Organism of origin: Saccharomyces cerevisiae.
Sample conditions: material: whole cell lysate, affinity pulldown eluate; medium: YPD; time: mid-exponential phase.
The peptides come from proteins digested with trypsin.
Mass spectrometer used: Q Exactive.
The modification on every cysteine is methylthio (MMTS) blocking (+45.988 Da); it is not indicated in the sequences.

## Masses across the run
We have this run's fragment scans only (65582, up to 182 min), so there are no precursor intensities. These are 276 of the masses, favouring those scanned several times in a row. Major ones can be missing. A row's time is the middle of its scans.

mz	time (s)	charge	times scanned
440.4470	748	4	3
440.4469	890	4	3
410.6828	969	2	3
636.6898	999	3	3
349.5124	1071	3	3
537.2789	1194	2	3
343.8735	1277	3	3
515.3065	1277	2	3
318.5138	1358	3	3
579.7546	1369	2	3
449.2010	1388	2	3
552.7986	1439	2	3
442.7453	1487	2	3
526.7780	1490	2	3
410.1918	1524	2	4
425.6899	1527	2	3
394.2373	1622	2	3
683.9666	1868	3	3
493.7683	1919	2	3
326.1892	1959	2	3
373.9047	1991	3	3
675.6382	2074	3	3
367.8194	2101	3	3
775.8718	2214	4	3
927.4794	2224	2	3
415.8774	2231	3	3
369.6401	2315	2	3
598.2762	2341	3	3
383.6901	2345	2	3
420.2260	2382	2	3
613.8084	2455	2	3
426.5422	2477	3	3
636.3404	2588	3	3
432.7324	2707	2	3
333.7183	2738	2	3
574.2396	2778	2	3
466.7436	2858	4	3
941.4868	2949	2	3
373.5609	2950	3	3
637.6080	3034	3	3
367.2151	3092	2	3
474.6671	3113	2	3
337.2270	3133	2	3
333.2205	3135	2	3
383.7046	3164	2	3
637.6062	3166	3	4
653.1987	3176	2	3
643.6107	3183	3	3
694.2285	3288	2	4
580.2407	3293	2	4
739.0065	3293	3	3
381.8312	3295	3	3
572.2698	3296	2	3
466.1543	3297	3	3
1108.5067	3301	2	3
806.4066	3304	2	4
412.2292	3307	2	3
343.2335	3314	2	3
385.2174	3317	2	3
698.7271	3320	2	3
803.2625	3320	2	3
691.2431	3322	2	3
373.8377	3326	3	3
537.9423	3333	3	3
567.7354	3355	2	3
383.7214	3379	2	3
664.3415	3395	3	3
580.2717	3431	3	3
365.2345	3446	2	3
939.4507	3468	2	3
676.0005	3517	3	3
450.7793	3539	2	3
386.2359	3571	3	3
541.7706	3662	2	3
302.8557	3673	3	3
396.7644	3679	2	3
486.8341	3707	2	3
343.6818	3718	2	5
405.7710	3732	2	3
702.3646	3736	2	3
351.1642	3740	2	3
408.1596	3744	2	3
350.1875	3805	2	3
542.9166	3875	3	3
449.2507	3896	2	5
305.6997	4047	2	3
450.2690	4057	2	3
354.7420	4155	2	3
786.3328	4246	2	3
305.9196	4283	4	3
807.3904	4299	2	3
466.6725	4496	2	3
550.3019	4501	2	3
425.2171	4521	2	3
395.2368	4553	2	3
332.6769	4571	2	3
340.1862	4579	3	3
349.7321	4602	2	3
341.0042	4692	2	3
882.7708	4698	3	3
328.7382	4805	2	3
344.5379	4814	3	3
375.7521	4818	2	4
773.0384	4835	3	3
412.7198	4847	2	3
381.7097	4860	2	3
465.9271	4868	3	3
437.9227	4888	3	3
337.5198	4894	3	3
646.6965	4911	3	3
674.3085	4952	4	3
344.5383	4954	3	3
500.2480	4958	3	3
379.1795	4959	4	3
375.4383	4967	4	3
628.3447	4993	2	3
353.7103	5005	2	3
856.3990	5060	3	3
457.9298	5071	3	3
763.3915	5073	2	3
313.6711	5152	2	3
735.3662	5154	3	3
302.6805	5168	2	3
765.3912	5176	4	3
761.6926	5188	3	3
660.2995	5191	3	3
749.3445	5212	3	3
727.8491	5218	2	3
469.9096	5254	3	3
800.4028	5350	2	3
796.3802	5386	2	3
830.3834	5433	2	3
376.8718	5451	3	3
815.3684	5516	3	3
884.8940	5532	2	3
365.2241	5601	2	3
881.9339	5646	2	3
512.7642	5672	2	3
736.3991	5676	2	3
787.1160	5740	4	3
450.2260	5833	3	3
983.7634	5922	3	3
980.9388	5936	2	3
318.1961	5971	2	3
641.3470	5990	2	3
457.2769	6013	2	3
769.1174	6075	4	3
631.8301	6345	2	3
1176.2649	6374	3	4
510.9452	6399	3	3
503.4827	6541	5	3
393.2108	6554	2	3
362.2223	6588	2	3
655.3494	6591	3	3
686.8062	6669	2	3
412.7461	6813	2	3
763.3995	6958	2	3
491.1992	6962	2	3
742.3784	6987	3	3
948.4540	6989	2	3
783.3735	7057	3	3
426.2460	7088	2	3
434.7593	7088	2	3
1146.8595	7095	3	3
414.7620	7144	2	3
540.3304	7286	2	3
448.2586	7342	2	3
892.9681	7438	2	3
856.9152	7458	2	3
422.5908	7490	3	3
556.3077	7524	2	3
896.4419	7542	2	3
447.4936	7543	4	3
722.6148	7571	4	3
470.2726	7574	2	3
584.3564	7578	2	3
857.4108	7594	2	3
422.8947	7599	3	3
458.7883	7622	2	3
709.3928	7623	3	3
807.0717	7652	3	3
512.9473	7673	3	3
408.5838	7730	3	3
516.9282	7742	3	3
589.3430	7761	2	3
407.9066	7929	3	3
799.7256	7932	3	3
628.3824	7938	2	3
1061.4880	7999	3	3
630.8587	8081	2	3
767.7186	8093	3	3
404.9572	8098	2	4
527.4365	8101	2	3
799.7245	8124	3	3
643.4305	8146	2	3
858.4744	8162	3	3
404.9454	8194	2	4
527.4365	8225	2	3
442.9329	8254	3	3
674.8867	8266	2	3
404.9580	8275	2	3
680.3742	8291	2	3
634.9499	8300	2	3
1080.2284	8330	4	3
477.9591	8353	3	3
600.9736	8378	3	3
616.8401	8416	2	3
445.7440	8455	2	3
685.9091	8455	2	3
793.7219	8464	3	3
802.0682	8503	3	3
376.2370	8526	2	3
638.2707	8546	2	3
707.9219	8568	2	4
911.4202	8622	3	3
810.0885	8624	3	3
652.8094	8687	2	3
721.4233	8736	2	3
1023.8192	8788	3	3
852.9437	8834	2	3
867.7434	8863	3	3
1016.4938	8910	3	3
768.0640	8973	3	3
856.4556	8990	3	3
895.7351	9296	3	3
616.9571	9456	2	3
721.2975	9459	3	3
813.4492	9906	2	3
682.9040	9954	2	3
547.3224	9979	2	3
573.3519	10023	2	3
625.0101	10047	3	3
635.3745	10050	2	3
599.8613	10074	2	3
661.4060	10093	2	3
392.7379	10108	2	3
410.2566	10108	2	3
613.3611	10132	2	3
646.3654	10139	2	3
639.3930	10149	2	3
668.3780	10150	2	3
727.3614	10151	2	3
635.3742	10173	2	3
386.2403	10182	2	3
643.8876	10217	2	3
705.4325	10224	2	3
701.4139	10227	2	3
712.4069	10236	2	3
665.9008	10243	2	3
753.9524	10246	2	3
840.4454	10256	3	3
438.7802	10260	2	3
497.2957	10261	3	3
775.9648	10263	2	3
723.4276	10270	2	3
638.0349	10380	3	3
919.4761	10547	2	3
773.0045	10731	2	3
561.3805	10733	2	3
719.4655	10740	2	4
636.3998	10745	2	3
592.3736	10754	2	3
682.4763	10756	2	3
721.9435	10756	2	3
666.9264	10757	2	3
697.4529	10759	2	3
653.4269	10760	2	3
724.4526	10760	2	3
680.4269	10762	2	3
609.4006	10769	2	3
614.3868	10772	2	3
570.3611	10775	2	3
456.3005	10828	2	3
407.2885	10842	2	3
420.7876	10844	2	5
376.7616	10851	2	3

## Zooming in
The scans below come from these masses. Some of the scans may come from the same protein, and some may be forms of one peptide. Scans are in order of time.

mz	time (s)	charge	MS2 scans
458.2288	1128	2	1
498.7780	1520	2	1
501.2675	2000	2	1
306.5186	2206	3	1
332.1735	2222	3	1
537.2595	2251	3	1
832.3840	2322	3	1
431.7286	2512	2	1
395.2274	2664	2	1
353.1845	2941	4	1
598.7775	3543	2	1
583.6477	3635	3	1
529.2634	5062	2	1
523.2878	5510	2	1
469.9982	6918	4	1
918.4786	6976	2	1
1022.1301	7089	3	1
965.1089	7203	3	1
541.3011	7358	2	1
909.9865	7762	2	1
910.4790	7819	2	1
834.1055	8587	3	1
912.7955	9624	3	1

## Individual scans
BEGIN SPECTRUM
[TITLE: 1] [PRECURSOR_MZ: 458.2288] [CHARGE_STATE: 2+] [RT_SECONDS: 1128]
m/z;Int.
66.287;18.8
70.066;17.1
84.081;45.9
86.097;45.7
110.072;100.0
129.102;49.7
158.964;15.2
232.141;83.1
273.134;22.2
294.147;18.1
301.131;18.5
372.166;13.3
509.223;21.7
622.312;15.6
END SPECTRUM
Peptide: HYAHIM[Oxidation]K (0.99)
Source protein: E3 ubiquitin-protein ligase MAG2 (MAG2, Q06436)
Ion assignments:
294.147,y2
301.131,b2
372.166,b3
509.223,b4
622.312,b5
129.102,y1-H2O
273.134,a2
84.081,immonium K-NH3
86.097,immonium L/I
110.072,immonium H

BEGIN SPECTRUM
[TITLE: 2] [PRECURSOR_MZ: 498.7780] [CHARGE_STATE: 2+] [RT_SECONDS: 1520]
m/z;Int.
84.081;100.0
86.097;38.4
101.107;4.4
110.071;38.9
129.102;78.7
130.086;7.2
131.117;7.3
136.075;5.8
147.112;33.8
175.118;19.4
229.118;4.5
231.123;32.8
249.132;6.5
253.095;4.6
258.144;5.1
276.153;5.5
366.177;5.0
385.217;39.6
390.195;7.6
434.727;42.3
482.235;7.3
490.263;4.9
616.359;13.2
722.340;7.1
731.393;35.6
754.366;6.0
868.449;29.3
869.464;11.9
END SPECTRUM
Peptide: KHDLINEK (0.99)
Source protein: Serine/threonine-protein phosphatase 2B catalytic subunit A2 (CMP2, P14747)
Ion assignments:
147.112,y1
276.153,y2
390.195,y3
616.359,y5
731.393,y6
868.449,y7
434.727,y7^2
129.102,y1-H2O
130.086,y1-NH3
258.144,y2-H2O
249.132,b2-NH3
101.107,a1
490.263,prec-NH3^2
229.118,int(DL)
366.177,int(HDL)
84.081,immonium K-NH3
86.097,immonium L/I
110.071,immonium H

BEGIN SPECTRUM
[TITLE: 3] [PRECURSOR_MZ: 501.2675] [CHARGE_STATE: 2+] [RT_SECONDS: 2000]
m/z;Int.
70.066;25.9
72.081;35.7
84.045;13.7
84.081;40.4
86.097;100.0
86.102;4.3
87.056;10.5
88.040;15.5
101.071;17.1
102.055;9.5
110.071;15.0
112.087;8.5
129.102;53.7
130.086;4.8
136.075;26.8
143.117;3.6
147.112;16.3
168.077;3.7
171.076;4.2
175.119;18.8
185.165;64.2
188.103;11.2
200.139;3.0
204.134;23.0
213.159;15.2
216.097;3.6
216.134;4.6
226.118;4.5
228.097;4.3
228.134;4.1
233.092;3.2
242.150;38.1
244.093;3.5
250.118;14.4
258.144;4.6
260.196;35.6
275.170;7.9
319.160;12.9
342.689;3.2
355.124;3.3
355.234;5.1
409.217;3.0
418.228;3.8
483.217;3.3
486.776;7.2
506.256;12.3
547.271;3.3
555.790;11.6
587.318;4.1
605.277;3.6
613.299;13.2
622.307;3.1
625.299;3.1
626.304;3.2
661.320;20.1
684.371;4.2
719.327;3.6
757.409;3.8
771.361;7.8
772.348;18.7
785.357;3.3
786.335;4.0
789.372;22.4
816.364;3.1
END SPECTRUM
Peptide: LVQNEVDGK (0.99)
Source protein: RING finger protein ETP1 (ETP1, P38748)
Ion assignments:
147.112,y1
204.134,y2
319.160,y3
418.228,y4
547.271,y5
661.320,y6
789.372,y7
213.159,b2
129.102,y1-H2O
130.086,y1-NH3
771.361,y7-H2O
772.348,y7-NH3
185.165,a2
200.139,int(VQ-CO)
216.097,int(NE-CO)
228.134,int(VQ)
244.093,int(NE)
72.081,immonium V
84.045,immonium E-H2O
84.081,immonium K-NH3
86.097,immonium L/I
87.056,immonium N
88.040,immonium D
101.071,immonium Q
102.055,immonium E

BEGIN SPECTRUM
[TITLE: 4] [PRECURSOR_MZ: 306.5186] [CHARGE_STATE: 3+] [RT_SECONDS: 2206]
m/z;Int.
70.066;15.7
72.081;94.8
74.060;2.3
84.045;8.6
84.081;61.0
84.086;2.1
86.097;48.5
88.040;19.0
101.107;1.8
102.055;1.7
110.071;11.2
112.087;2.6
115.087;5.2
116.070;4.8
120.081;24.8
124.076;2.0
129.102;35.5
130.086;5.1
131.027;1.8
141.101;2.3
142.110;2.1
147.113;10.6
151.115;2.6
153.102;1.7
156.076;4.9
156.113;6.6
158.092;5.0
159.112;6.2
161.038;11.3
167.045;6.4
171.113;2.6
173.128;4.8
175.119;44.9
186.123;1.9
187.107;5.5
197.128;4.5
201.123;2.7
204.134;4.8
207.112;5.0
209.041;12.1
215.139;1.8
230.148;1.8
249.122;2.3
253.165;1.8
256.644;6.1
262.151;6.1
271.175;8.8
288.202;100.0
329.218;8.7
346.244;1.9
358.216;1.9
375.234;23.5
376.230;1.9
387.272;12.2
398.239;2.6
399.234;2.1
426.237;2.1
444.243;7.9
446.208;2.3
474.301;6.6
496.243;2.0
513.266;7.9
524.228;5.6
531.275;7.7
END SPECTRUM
Peptide: KTVDSVIR (0.99)
Source protein: ER membrane protein complex subunit 1 (EMC1, P25574)
Ion assignments:
175.119,y1
288.202,y2
387.272,y3
474.301,y4
230.148,b2
329.218,b3
444.243,b4
531.275,b5
158.092,y1-NH3
271.175,y2-NH3
426.237,b4-H2O
513.266,b5-H2O
101.107,a1
159.112,int(SV-CO)
173.128,int(TV-CO)
187.107,int(SV)
201.123,int(TV)
72.081,immonium V
74.060,immonium T
84.081,immonium K-NH3
86.097,immonium L/I
88.040,immonium D
112.087,immonium R-NH3

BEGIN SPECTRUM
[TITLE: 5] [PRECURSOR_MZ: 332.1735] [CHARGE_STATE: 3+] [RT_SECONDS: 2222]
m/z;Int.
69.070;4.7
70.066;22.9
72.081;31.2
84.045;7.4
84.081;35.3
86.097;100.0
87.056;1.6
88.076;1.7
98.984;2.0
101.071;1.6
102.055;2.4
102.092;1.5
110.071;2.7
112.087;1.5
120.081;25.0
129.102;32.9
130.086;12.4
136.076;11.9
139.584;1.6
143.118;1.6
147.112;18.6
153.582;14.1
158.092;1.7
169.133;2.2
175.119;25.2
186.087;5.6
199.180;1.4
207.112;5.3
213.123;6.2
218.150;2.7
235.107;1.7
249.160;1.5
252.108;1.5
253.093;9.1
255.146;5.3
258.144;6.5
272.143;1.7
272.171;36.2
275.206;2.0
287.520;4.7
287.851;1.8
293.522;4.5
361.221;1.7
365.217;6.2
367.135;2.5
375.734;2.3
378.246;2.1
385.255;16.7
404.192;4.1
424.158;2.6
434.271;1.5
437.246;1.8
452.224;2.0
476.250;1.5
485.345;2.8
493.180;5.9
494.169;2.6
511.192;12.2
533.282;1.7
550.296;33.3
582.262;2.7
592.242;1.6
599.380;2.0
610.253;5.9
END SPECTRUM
Peptide: DHNSGVLPR (0.98)
Source protein: Serine/threonine-protein phosphatase 2B catalytic subunit A2 (CMP2, P14747)
Ion assignments:
175.119,y1
272.171,y2
385.255,y3
253.093,b2
367.135,b3
511.192,b5
610.253,b6
158.092,y1-NH3
255.146,y2-NH3
493.180,b5-H2O
592.242,b6-H2O
582.262,a6
252.108,int(HN)
70.066,immonium P
72.081,immonium V
86.097,immonium L/I
87.056,immonium N
110.071,immonium H
112.087,immonium R-NH3

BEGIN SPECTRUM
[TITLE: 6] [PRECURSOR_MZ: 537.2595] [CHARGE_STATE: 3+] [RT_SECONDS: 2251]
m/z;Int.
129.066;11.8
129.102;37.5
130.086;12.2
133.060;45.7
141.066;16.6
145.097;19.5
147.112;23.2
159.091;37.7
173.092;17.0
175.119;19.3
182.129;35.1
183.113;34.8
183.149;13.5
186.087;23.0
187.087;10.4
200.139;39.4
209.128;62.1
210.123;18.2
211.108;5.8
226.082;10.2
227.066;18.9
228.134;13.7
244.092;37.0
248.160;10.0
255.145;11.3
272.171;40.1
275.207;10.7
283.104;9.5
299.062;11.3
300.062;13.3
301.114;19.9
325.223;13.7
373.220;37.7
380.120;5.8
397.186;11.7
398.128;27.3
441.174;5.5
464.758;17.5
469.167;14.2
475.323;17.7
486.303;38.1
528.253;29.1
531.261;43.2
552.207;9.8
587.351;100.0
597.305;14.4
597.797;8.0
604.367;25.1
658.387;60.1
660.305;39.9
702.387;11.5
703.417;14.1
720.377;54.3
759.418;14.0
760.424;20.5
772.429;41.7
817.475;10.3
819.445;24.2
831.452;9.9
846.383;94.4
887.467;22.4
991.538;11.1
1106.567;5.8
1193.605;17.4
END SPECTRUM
Peptide: DQTASDSSNVESLKK selected as M+1 (0.90)
Source protein: RING finger protein ETP1 (ETP1, P38748)
Ion assignments:
147.112,y1
275.207,y2
475.323,y4
604.367,y5
817.475,y7
991.538,y9
1106.567,y10
1193.605,y11
597.305,y11^2
244.092,b2
129.102,y1-H2O
130.086,y1-NH3
226.082,b2-H2O
227.066,b2-NH3

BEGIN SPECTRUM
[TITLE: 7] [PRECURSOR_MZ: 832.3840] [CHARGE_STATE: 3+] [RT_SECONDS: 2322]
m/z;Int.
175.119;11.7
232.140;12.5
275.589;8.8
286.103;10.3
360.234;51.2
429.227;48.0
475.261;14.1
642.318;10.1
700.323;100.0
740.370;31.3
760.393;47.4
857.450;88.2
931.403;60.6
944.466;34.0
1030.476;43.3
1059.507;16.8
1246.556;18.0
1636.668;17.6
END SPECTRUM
Peptide: IRQEDSSDVTDSTDSPPTSN[Deamidated]GKR selected as M+2 (0.90)
Source protein: E3 ubiquitin-protein ligase MAG2 (MAG2, Q06436)
Ion assignments:
175.119,y1
360.234,y3
475.261,y4
760.393,y7
857.450,y8
429.227,y8^2
944.466,y9
1059.507,y10
642.318,b5
931.403,b8
1030.476,b9
1246.556,b11
1636.668,b15

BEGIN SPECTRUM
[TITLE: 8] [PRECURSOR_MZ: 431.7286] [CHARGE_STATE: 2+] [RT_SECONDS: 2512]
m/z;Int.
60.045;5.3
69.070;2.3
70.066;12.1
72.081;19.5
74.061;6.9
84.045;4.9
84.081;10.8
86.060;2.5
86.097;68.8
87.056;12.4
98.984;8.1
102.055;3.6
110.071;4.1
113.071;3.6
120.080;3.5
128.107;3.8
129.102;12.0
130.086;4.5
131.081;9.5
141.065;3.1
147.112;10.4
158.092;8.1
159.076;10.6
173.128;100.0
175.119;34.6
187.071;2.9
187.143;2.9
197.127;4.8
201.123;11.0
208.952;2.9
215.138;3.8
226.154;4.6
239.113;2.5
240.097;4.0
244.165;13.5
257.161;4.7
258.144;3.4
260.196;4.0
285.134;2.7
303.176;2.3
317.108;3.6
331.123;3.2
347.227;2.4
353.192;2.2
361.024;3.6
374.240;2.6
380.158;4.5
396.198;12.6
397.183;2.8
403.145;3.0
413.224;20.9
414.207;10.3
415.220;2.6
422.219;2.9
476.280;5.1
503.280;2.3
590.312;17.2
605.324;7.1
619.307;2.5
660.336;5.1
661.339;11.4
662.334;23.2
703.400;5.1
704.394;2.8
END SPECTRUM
Peptide: SIGEESIK (0.99)
Source protein: RING finger protein ETP1 (ETP1, P38748)
Ion assignments:
147.112,y1
260.196,y2
347.227,y3
662.334,y6
201.123,b2
258.144,b3
129.102,y1-H2O
130.086,y1-NH3
60.045,a1
173.128,a2
159.076,int(GE-CO)
187.071,int(GE)
403.145,int(GEES)
84.045,immonium E-H2O
84.081,immonium K-NH3
86.097,immonium L/I
102.055,immonium E

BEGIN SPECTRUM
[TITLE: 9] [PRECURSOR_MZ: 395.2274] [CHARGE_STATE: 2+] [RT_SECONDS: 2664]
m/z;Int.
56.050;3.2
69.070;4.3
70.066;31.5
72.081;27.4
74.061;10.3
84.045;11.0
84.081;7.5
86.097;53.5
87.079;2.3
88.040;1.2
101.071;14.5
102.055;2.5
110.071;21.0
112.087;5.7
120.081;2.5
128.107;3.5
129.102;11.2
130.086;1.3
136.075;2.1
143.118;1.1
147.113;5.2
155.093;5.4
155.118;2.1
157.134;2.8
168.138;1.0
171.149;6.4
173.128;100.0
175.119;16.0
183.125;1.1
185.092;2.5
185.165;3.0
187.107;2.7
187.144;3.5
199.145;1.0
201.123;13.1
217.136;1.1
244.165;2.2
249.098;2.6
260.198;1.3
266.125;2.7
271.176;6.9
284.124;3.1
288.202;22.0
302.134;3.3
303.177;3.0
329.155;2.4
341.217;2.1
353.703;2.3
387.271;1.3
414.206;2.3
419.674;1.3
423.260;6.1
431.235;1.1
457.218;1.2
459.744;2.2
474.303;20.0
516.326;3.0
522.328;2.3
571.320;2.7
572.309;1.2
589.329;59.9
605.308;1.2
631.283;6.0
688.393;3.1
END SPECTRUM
Against scan 4, this peptide measures about 128.09 Da lighter. The peaks in common include scan 4's y1, y2, y3 and y4. Moved by the same mass: scan 4's b3 to 201.123 (b2 here).
Peptide: TVDSVIR (0.99)
Source protein: ER membrane protein complex subunit 1 (EMC1, P25574)
Ion assignments:
175.119,y1
288.202,y2
387.271,y3
474.303,y4
589.329,y5
688.393,y6
201.123,b2
271.176,y2-NH3
571.320,y5-H2O
572.309,y5-NH3
74.061,a1
173.128,a2
187.107,int(SV)
284.124,int(VDS-H2O)
302.134,int(VDS)
72.081,immonium V
86.097,immonium L/I
88.040,immonium D
112.087,immonium R-NH3

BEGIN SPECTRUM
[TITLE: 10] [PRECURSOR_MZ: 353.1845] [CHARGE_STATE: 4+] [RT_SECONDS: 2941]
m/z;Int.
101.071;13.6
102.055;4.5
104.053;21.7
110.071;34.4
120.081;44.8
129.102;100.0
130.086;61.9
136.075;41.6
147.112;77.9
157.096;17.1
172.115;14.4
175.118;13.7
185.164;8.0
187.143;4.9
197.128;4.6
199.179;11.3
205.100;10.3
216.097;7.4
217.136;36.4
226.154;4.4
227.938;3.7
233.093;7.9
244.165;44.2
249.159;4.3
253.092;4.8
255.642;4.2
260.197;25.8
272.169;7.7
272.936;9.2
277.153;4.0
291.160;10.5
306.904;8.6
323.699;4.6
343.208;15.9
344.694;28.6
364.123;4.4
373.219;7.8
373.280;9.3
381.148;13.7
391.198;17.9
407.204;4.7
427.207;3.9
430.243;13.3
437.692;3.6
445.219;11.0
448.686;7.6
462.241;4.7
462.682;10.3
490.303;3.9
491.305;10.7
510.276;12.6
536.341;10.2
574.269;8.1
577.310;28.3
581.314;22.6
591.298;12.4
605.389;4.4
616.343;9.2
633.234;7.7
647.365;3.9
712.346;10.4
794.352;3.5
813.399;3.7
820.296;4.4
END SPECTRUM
Peptide: LNEHDHQYLIK (0.90)
Source protein: ER membrane protein complex subunit 1 (EMC1, P25574)
Ion assignments:
147.112,y1
260.197,y2
373.280,y3
187.143,y3^2
536.341,y4
437.692,b7^2
129.102,y1-H2O
130.086,y1-NH3
381.148,int(NEH)
101.071,immonium Q
102.055,immonium E
110.071,immonium H
136.075,immonium Y

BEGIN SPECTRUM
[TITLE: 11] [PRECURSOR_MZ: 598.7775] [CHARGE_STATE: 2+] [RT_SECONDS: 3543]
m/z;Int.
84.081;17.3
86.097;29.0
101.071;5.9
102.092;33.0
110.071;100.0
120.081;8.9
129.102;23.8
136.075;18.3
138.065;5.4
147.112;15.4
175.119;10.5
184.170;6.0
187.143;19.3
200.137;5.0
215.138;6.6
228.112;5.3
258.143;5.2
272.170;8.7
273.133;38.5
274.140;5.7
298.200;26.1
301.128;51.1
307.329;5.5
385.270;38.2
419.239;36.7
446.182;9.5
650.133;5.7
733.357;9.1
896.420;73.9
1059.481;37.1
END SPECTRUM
Peptide: HYYAQDFPR (0.99)
Source protein: S-formylglutathione hydrolase (YJL068C, P40363)
Ion assignments:
175.119,y1
272.170,y2
419.239,y3
733.357,y6
896.420,y7
1059.481,y8
301.128,b2
446.182,b3-H2O
273.133,a2
101.071,immonium Q
110.071,immonium H
120.081,immonium F
136.075,immonium Y

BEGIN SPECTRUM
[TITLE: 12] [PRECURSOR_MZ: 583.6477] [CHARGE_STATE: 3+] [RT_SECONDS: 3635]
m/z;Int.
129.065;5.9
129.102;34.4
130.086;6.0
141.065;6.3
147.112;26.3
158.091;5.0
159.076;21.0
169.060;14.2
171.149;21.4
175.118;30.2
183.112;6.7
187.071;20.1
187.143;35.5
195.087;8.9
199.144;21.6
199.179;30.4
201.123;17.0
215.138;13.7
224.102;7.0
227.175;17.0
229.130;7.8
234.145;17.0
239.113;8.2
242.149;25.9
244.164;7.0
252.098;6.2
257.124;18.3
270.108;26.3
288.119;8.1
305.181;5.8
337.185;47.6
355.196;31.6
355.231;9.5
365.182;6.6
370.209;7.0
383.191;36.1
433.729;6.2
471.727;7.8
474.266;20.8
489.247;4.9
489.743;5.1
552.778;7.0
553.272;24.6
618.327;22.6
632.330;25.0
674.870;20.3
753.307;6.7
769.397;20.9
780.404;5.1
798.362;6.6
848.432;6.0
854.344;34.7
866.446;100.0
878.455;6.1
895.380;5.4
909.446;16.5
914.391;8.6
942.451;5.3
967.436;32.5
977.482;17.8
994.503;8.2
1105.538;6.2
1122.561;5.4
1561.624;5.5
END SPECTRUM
Peptide: EGTILIQQPHGAAQASK (0.99)
Source protein: RING finger protein ETP1 (ETP1, P38748)
Ion assignments:
147.112,y1
234.145,y2
305.181,y3
632.330,y7
769.397,y8
866.446,y9
433.729,y9^2
994.503,y10
1122.561,y11
618.327,y12^2
674.870,y13^2
187.071,b2
288.119,b3
129.102,y1-H2O
130.086,y1-NH3
848.432,y9-H2O
977.482,y10-NH3
489.247,y10-NH3^2
1105.538,y11-NH3
552.778,y11-H2O^2
553.272,y11-NH3^2
169.060,b2-H2O
270.108,b3-H2O
383.191,b4-H2O
159.076,a2
129.065,int(GA)
187.143,int(TI-CO)
195.087,int(HG)
199.179,int(IL-CO)
215.138,int(TI)
227.175,int(IL)
229.130,int(QQ-CO)
242.149,int(IQ)
257.124,int(QQ)
355.231,int(LIQ)
370.209,int(IQQ)

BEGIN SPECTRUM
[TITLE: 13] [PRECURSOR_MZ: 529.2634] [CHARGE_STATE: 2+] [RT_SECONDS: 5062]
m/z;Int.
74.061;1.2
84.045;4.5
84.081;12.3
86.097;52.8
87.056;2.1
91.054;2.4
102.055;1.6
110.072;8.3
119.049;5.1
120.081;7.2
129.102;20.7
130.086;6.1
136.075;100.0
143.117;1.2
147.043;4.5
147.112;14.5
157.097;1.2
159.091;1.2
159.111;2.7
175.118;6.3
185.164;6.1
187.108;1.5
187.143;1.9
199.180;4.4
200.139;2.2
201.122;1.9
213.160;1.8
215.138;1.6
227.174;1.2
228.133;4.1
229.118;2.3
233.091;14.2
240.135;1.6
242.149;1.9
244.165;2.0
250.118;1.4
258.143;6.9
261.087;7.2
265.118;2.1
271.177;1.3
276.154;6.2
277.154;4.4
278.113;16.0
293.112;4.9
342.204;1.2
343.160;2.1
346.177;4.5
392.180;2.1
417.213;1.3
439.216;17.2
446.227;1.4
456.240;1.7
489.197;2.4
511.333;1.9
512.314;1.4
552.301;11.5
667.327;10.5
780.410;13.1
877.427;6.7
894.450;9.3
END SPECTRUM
Peptide: YNLDIYEK (0.99)
Source protein: Serine/threonine-protein phosphatase 2B catalytic subunit A2 (CMP2, P14747)
Ion assignments:
147.112,y1
276.154,y2
439.216,y3
552.301,y4
667.327,y5
780.410,y6
894.450,y7
278.113,b2
129.102,y1-H2O
130.086,y1-NH3
258.143,y2-H2O
877.427,y7-NH3
261.087,b2-NH3
489.197,b4-NH3
250.118,a2
200.139,int(NL-CO)
201.122,int(LD-CO)
228.133,int(NL)
229.118,int(LD)
265.118,int(YE-CO)
277.154,int(IY)
293.112,int(YE)
342.204,int(LDI)
343.160,int(NLD)
392.180,int(DIY)
456.240,int(NLDI)
84.045,immonium E-H2O
84.081,immonium K-NH3
86.097,immonium L/I
87.056,immonium N
102.055,immonium E
136.075,immonium Y

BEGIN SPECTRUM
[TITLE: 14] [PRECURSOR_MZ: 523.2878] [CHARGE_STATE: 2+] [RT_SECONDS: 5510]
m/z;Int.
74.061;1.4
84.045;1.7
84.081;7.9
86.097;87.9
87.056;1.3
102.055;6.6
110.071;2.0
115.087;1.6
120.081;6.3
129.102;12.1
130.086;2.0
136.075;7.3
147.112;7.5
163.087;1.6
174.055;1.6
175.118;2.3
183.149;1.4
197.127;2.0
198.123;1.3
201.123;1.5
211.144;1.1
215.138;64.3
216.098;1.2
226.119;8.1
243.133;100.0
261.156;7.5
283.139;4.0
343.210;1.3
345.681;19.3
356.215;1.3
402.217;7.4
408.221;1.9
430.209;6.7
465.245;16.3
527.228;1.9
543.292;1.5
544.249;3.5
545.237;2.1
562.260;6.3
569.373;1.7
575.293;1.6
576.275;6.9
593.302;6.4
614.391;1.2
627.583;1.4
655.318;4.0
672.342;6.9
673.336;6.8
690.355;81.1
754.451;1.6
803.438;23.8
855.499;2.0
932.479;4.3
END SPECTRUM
Peptide: LELPQGFNK (0.99)
Source protein: ER membrane protein complex subunit 1 (EMC1, P25574)
Ion assignments:
147.112,y1
261.156,y2
408.221,y3
465.245,y4
593.302,y5
690.355,y6
345.681,y6^2
803.438,y7
932.479,y8
243.133,b2
356.215,b3
129.102,y1-H2O
130.086,y1-NH3
576.275,y5-NH3
215.138,a2
183.149,int(LP-CO)
198.123,int(PQ-CO)
211.144,int(LP)
226.119,int(PQ)
283.139,int(PQG)
430.209,int(PQGF)
544.249,int(PQGFN)
84.045,immonium E-H2O
84.081,immonium K-NH3
86.097,immonium L/I
87.056,immonium N
102.055,immonium E
120.081,immonium F

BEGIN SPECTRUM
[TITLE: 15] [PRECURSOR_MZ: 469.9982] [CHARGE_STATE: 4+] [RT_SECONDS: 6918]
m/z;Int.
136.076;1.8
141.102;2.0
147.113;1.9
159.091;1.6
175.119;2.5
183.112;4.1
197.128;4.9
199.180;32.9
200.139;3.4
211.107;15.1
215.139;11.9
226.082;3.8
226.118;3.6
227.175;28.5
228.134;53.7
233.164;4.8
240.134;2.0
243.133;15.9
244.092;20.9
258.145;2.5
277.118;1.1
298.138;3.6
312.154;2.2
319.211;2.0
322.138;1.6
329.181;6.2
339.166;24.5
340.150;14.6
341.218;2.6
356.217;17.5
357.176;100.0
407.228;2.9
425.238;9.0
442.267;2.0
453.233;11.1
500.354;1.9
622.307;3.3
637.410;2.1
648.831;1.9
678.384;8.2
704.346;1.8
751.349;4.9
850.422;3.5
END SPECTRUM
Peptide: LELPQGFNKVEYFHR (0.90)
Source protein: ER membrane protein complex subunit 1 (EMC1, P25574)
Ion assignments:
175.119,y1
622.307,y4
751.349,y5
850.422,y6
648.831,y10^2
243.133,b2
356.217,b3
704.346,y11-NH3^2
215.139,a2
136.076,immonium Y

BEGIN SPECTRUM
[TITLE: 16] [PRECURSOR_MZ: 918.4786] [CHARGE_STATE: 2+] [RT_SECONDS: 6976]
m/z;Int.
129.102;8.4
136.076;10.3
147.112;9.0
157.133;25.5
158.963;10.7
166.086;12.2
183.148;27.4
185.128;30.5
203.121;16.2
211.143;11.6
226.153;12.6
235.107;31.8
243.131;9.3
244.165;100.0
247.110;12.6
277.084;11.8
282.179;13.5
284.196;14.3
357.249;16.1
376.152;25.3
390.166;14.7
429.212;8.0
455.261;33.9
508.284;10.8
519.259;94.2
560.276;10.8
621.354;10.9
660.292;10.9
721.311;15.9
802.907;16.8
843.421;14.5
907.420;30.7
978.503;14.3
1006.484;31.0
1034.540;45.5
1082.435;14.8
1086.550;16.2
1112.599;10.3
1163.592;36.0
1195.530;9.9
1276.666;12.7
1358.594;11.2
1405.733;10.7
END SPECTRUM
Peptide: AIVM[Oxidation]ELEN[Deamidated]GQITYIPK (0.85); or AIVM[Oxidation]ELENGQ[Deamidated]ITYIPK (0.10)
The peaks do not settle the modification site.
Source protein: ER membrane protein complex subunit 1 (EMC1, P25574)
Ion assignments for the first candidate:
147.112,y1
244.165,y2
357.249,y3
621.354,y5
1034.540,y9
1163.592,y10
1276.666,y11
1405.733,y12
185.128,b2
284.196,b3
560.276,b5
129.102,y1-H2O
226.153,y2-H2O
157.133,a2
376.152,int(VM[Oxidation]E)
390.166,int(M[Oxidation]EL)
136.076,immonium Y

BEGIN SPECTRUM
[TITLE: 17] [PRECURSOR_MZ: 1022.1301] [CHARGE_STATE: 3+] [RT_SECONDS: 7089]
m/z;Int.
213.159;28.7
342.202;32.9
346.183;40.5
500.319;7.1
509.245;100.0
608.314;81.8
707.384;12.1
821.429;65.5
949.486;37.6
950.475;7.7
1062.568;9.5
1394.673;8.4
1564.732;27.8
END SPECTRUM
Peptide: LVEVGGSGDDDNNDIGNSDELQNVVYGNR (0.90)
Source protein: RING finger protein ETP1 (ETP1, P38748)
Ion assignments:
346.183,y3
509.245,y4
608.314,y5
707.384,y6
821.429,y7
949.486,y8
1062.568,y9
1564.732,y14
213.159,b2
342.202,b3

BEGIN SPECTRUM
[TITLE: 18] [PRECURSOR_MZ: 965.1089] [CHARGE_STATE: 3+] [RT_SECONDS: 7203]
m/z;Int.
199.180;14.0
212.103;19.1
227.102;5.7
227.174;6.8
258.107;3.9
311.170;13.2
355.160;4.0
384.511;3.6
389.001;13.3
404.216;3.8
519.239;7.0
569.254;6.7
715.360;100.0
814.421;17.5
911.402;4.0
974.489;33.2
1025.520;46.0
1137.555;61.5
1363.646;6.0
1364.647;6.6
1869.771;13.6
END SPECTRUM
Peptide: LLVDDRFDYPEQNCNPNVPVDQEK (0.90)
Source protein: E3 ubiquitin-protein ligase MAG2 (MAG2, Q06436)
Ion assignments:
404.216,y3
519.239,y4
715.360,y6
814.421,y7
1025.520,y9
227.174,b2
974.489,b8
1137.555,b9
1363.646,b11
199.180,a2
212.103,int(NP)
227.102,int(PE)
258.107,int(EQ)
311.170,int(PNV)
355.160,int(PEQ)
569.254,int(PVDQE)
1364.647,b11 iso1

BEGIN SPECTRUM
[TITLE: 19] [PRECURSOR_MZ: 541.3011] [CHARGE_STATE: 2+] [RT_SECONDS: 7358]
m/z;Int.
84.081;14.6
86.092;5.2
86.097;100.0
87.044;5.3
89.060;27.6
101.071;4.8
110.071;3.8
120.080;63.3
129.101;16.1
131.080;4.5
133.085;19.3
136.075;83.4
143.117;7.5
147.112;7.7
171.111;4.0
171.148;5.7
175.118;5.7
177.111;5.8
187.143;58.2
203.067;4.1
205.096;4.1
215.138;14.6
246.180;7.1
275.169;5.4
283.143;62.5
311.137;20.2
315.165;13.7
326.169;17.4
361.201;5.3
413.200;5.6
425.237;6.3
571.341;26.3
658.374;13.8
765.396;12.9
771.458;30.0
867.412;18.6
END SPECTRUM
Peptide: YFLSPLDVK (0.99)
Source protein: E3 ubiquitin-protein ligase MAG2 (MAG2, Q06436)
Ion assignments:
147.112,y1
246.180,y2
361.201,y3
571.341,y5
658.374,y6
771.458,y7
311.137,b2
129.101,y1-H2O
283.143,a2
326.169,int(PLD)
413.200,int(SPLD)
425.237,int(PLDV)
84.081,immonium K-NH3
86.097,immonium L/I
120.080,immonium F
136.075,immonium Y

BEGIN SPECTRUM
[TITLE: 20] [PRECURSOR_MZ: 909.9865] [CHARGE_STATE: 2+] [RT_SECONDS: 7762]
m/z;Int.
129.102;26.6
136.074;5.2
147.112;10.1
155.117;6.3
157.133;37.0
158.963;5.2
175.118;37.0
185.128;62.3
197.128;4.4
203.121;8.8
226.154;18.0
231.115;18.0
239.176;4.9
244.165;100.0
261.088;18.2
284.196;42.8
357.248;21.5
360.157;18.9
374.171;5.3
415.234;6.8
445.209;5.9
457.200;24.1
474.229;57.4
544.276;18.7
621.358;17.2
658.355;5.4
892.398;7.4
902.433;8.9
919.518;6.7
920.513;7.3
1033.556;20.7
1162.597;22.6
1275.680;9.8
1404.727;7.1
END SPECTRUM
Compared with scan 16, the neutral mass is about 16.98 Da lighter. Shared peaks include scan 16's b2, b3, y1, y2, y3 and y5.
Peptide: AIVMELENGQITYIPK (0.99)
Source protein: ER membrane protein complex subunit 1 (EMC1, P25574)
Ion assignments:
147.112,y1
244.165,y2
357.248,y3
621.358,y5
919.518,y8
1033.556,y9
1162.597,y10
1275.680,y11
1404.727,y12
185.128,b2
284.196,b3
415.234,b4
544.276,b5
129.102,y1-H2O
226.154,y2-H2O
157.133,a2
203.121,int(VM-CO)
231.115,int(VM)
261.088,int(ME)
360.157,int(VME)
374.171,int(MEL)
136.074,immonium Y

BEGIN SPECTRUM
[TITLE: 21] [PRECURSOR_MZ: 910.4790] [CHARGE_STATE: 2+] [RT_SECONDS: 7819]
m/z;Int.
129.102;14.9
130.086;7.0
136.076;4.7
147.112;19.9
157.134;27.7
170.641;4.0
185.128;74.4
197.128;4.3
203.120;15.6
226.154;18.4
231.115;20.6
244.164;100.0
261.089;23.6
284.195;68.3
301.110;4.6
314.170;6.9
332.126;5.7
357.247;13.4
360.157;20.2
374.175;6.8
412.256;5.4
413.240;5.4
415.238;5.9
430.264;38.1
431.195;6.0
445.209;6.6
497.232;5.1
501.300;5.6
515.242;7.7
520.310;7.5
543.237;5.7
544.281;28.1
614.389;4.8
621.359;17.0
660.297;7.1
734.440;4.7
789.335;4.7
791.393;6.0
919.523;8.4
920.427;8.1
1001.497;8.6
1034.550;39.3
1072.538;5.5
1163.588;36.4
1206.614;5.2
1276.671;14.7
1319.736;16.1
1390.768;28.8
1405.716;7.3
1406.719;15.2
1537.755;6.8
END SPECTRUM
Against scan 20, this peptide measures about 0.99 Da heavier. Shared peaks include that scan's b3, b4, b5, y1, y2, y3, y5 and y8. Moved by the same mass: that scan's y9 to 1034.550, y10 to 1163.588, y11 to 1276.671, y12 to 1405.716.
Peptide: AIVMELEN[Deamidated]GQITYIPK (0.98)
Source protein: ER membrane protein complex subunit 1 (EMC1, P25574)
Ion assignments:
147.112,y1
244.164,y2
357.247,y3
520.310,y4
621.359,y5
734.440,y6
919.523,y8
1034.550,y9
1163.588,y10
1276.671,y11
1405.716,y12
185.128,b2
284.195,b3
415.238,b4
544.281,b5
129.102,y1-H2O
130.086,y1-NH3
226.154,y2-H2O
157.134,a2
203.120,int(VM-CO)
231.115,int(VM)
261.089,int(ME)
360.157,int(VME)
374.175,int(MEL)
136.076,immonium Y

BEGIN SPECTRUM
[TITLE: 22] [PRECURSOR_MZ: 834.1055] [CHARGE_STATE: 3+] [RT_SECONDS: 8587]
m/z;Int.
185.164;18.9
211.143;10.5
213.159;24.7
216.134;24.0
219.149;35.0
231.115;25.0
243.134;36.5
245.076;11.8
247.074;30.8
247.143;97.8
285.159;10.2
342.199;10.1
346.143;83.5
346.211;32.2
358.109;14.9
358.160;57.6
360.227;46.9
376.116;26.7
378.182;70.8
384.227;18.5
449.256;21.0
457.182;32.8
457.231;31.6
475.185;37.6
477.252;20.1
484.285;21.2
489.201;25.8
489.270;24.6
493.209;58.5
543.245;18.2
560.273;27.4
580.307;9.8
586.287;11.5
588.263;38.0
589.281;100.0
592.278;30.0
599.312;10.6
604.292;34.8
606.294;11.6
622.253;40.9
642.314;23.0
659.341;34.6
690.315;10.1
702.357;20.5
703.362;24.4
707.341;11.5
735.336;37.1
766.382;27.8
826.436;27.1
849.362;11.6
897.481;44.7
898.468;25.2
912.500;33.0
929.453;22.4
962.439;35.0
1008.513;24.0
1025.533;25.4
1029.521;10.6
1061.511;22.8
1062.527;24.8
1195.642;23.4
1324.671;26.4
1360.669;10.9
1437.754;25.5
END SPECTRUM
Peptide: SKLEEDM[Oxidation]LVIEGLQANLDHLSK selected as M+2 (0.90)
Source protein: RING finger protein ETP1 (ETP1, P38748)
Ion assignments:
484.285,y4
599.312,y5
826.436,y7
897.481,y8
1025.533,y9
1195.642,y11
1324.671,y12
1437.754,y13
216.134,b2
849.362,b7
962.439,b8
1061.511,b9
1360.669,b12
1008.513,y9-NH3

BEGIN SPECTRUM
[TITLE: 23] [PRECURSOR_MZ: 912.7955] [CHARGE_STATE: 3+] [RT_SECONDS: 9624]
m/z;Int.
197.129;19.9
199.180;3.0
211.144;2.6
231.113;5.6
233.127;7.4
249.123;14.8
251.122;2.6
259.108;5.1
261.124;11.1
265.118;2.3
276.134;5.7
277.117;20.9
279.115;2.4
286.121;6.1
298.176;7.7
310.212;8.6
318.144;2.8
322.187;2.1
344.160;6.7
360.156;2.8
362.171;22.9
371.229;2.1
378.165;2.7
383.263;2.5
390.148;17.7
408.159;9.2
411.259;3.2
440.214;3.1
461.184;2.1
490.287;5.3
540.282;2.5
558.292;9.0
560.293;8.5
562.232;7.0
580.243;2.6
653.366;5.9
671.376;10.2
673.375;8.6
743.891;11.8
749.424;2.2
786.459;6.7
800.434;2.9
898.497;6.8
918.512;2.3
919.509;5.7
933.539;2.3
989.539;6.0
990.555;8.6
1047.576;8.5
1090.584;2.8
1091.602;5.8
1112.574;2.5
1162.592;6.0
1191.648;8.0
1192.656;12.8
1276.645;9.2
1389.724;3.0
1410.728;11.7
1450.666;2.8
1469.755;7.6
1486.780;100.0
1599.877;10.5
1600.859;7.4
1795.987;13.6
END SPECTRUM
Peptide: EFMATPYTPVIPINDNFIITHFR (0.99)
Source protein: ER membrane protein complex subunit 1 (EMC1, P25574)
Ion assignments:
322.187,y2
560.293,y4
673.375,y5
786.459,y6
933.539,y7
1047.576,y8
1162.592,y9
1276.645,y10
1389.724,y11
1486.780,y12
743.891,y12^2
1599.877,y13
800.434,y13^2
1795.987,y15
898.497,y15^2
277.117,b2
408.159,b3
580.243,b5
1469.755,y12-NH3
259.108,b2-H2O
390.148,b3-H2O
461.184,b4-H2O
562.232,b5-H2O
249.123,a2
197.129,int(PV)
211.144,int(IP)
233.127,int(PY-CO)
251.122,int(FM-CO)
261.124,int(PY)
265.118,int(YT)
279.115,int(FM)
298.176,int(TPV)
310.212,int(PVI)
344.160,int(TPY-H2O)
362.171,int(TPY)
411.259,int(TPVI)
440.214,int(PIND)
558.292,int(PYTPV)
671.376,int(PYTPVI)

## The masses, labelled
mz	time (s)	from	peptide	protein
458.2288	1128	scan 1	HYAHIM[Oxidation]K	MAG2
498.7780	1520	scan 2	KHDLINEK	CMP2
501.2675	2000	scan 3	LVQNEVDGK	ETP1
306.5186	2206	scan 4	KTVDSVIR	EMC1
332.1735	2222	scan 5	DHNSGVLPR	CMP2
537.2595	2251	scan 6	DQTASDSSNVESLKK selected as M+1	ETP1
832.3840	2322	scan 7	IRQEDSSDVTDSTDSPPTSN[Deamidated]GKR selected as M+2	MAG2
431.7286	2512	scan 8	SIGEESIK	ETP1
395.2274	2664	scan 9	TVDSVIR	EMC1
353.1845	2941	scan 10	LNEHDHQYLIK	EMC1
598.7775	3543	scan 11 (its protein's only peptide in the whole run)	HYYAQDFPR	YJL068C (rests on one peptide)
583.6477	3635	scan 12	EGTILIQQPHGAAQASK	ETP1
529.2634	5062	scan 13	YNLDIYEK	CMP2
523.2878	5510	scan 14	LELPQGFNK	EMC1
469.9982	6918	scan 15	LELPQGFNKVEYFHR	EMC1
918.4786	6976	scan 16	AIVM[Oxidation]ELEN[Deamidated]GQITYIPK (site uncertain)	EMC1
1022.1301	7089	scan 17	LVEVGGSGDDDNNDIGNSDELQNVVYGNR	ETP1
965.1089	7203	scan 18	LLVDDRFDYPEQNCNPNVPVDQEK	MAG2
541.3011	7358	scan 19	YFLSPLDVK	MAG2
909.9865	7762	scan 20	AIVMELENGQITYIPK	EMC1
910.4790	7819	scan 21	AIVMELEN[Deamidated]GQITYIPK	EMC1
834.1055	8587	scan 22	SKLEEDM[Oxidation]LVIEGLQANLDHLSK selected as M+2	ETP1
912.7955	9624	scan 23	EFMATPYTPVIPINDNFIITHFR	EMC1

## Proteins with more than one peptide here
- Scans 1, 7, 18 and 19: 4 peptides of E3 ubiquitin-protein ligase MAG2 (MAG2, Q06436). These scans cover residues 160-183, 321-327, 426-434 and 629-651 of its 670 residues.
- Scans 2, 5 and 13: 3 peptides of Serine/threonine-protein phosphatase 2B catalytic subunit A2 (CMP2, P14747). These scans cover residues 224-231, 534-542 and 564-571 of its 604 residues.
- Scans 3, 6, 8, 12, 17 and 22: 6 peptides of RING finger protein ETP1 (ETP1, P38748). These scans cover residues 36-43, 361-398, 451-465, 490-511 and 556-572 of its 585 residues.
- Scans 4, 9, 10, 14, 15, 16, 20, 21 and 23: 7 peptides of ER membrane protein complex subunit 1 (EMC1, P25574). These scans cover residues 167-181, 377-395, 620-635 and 655-677 of its 760 residues.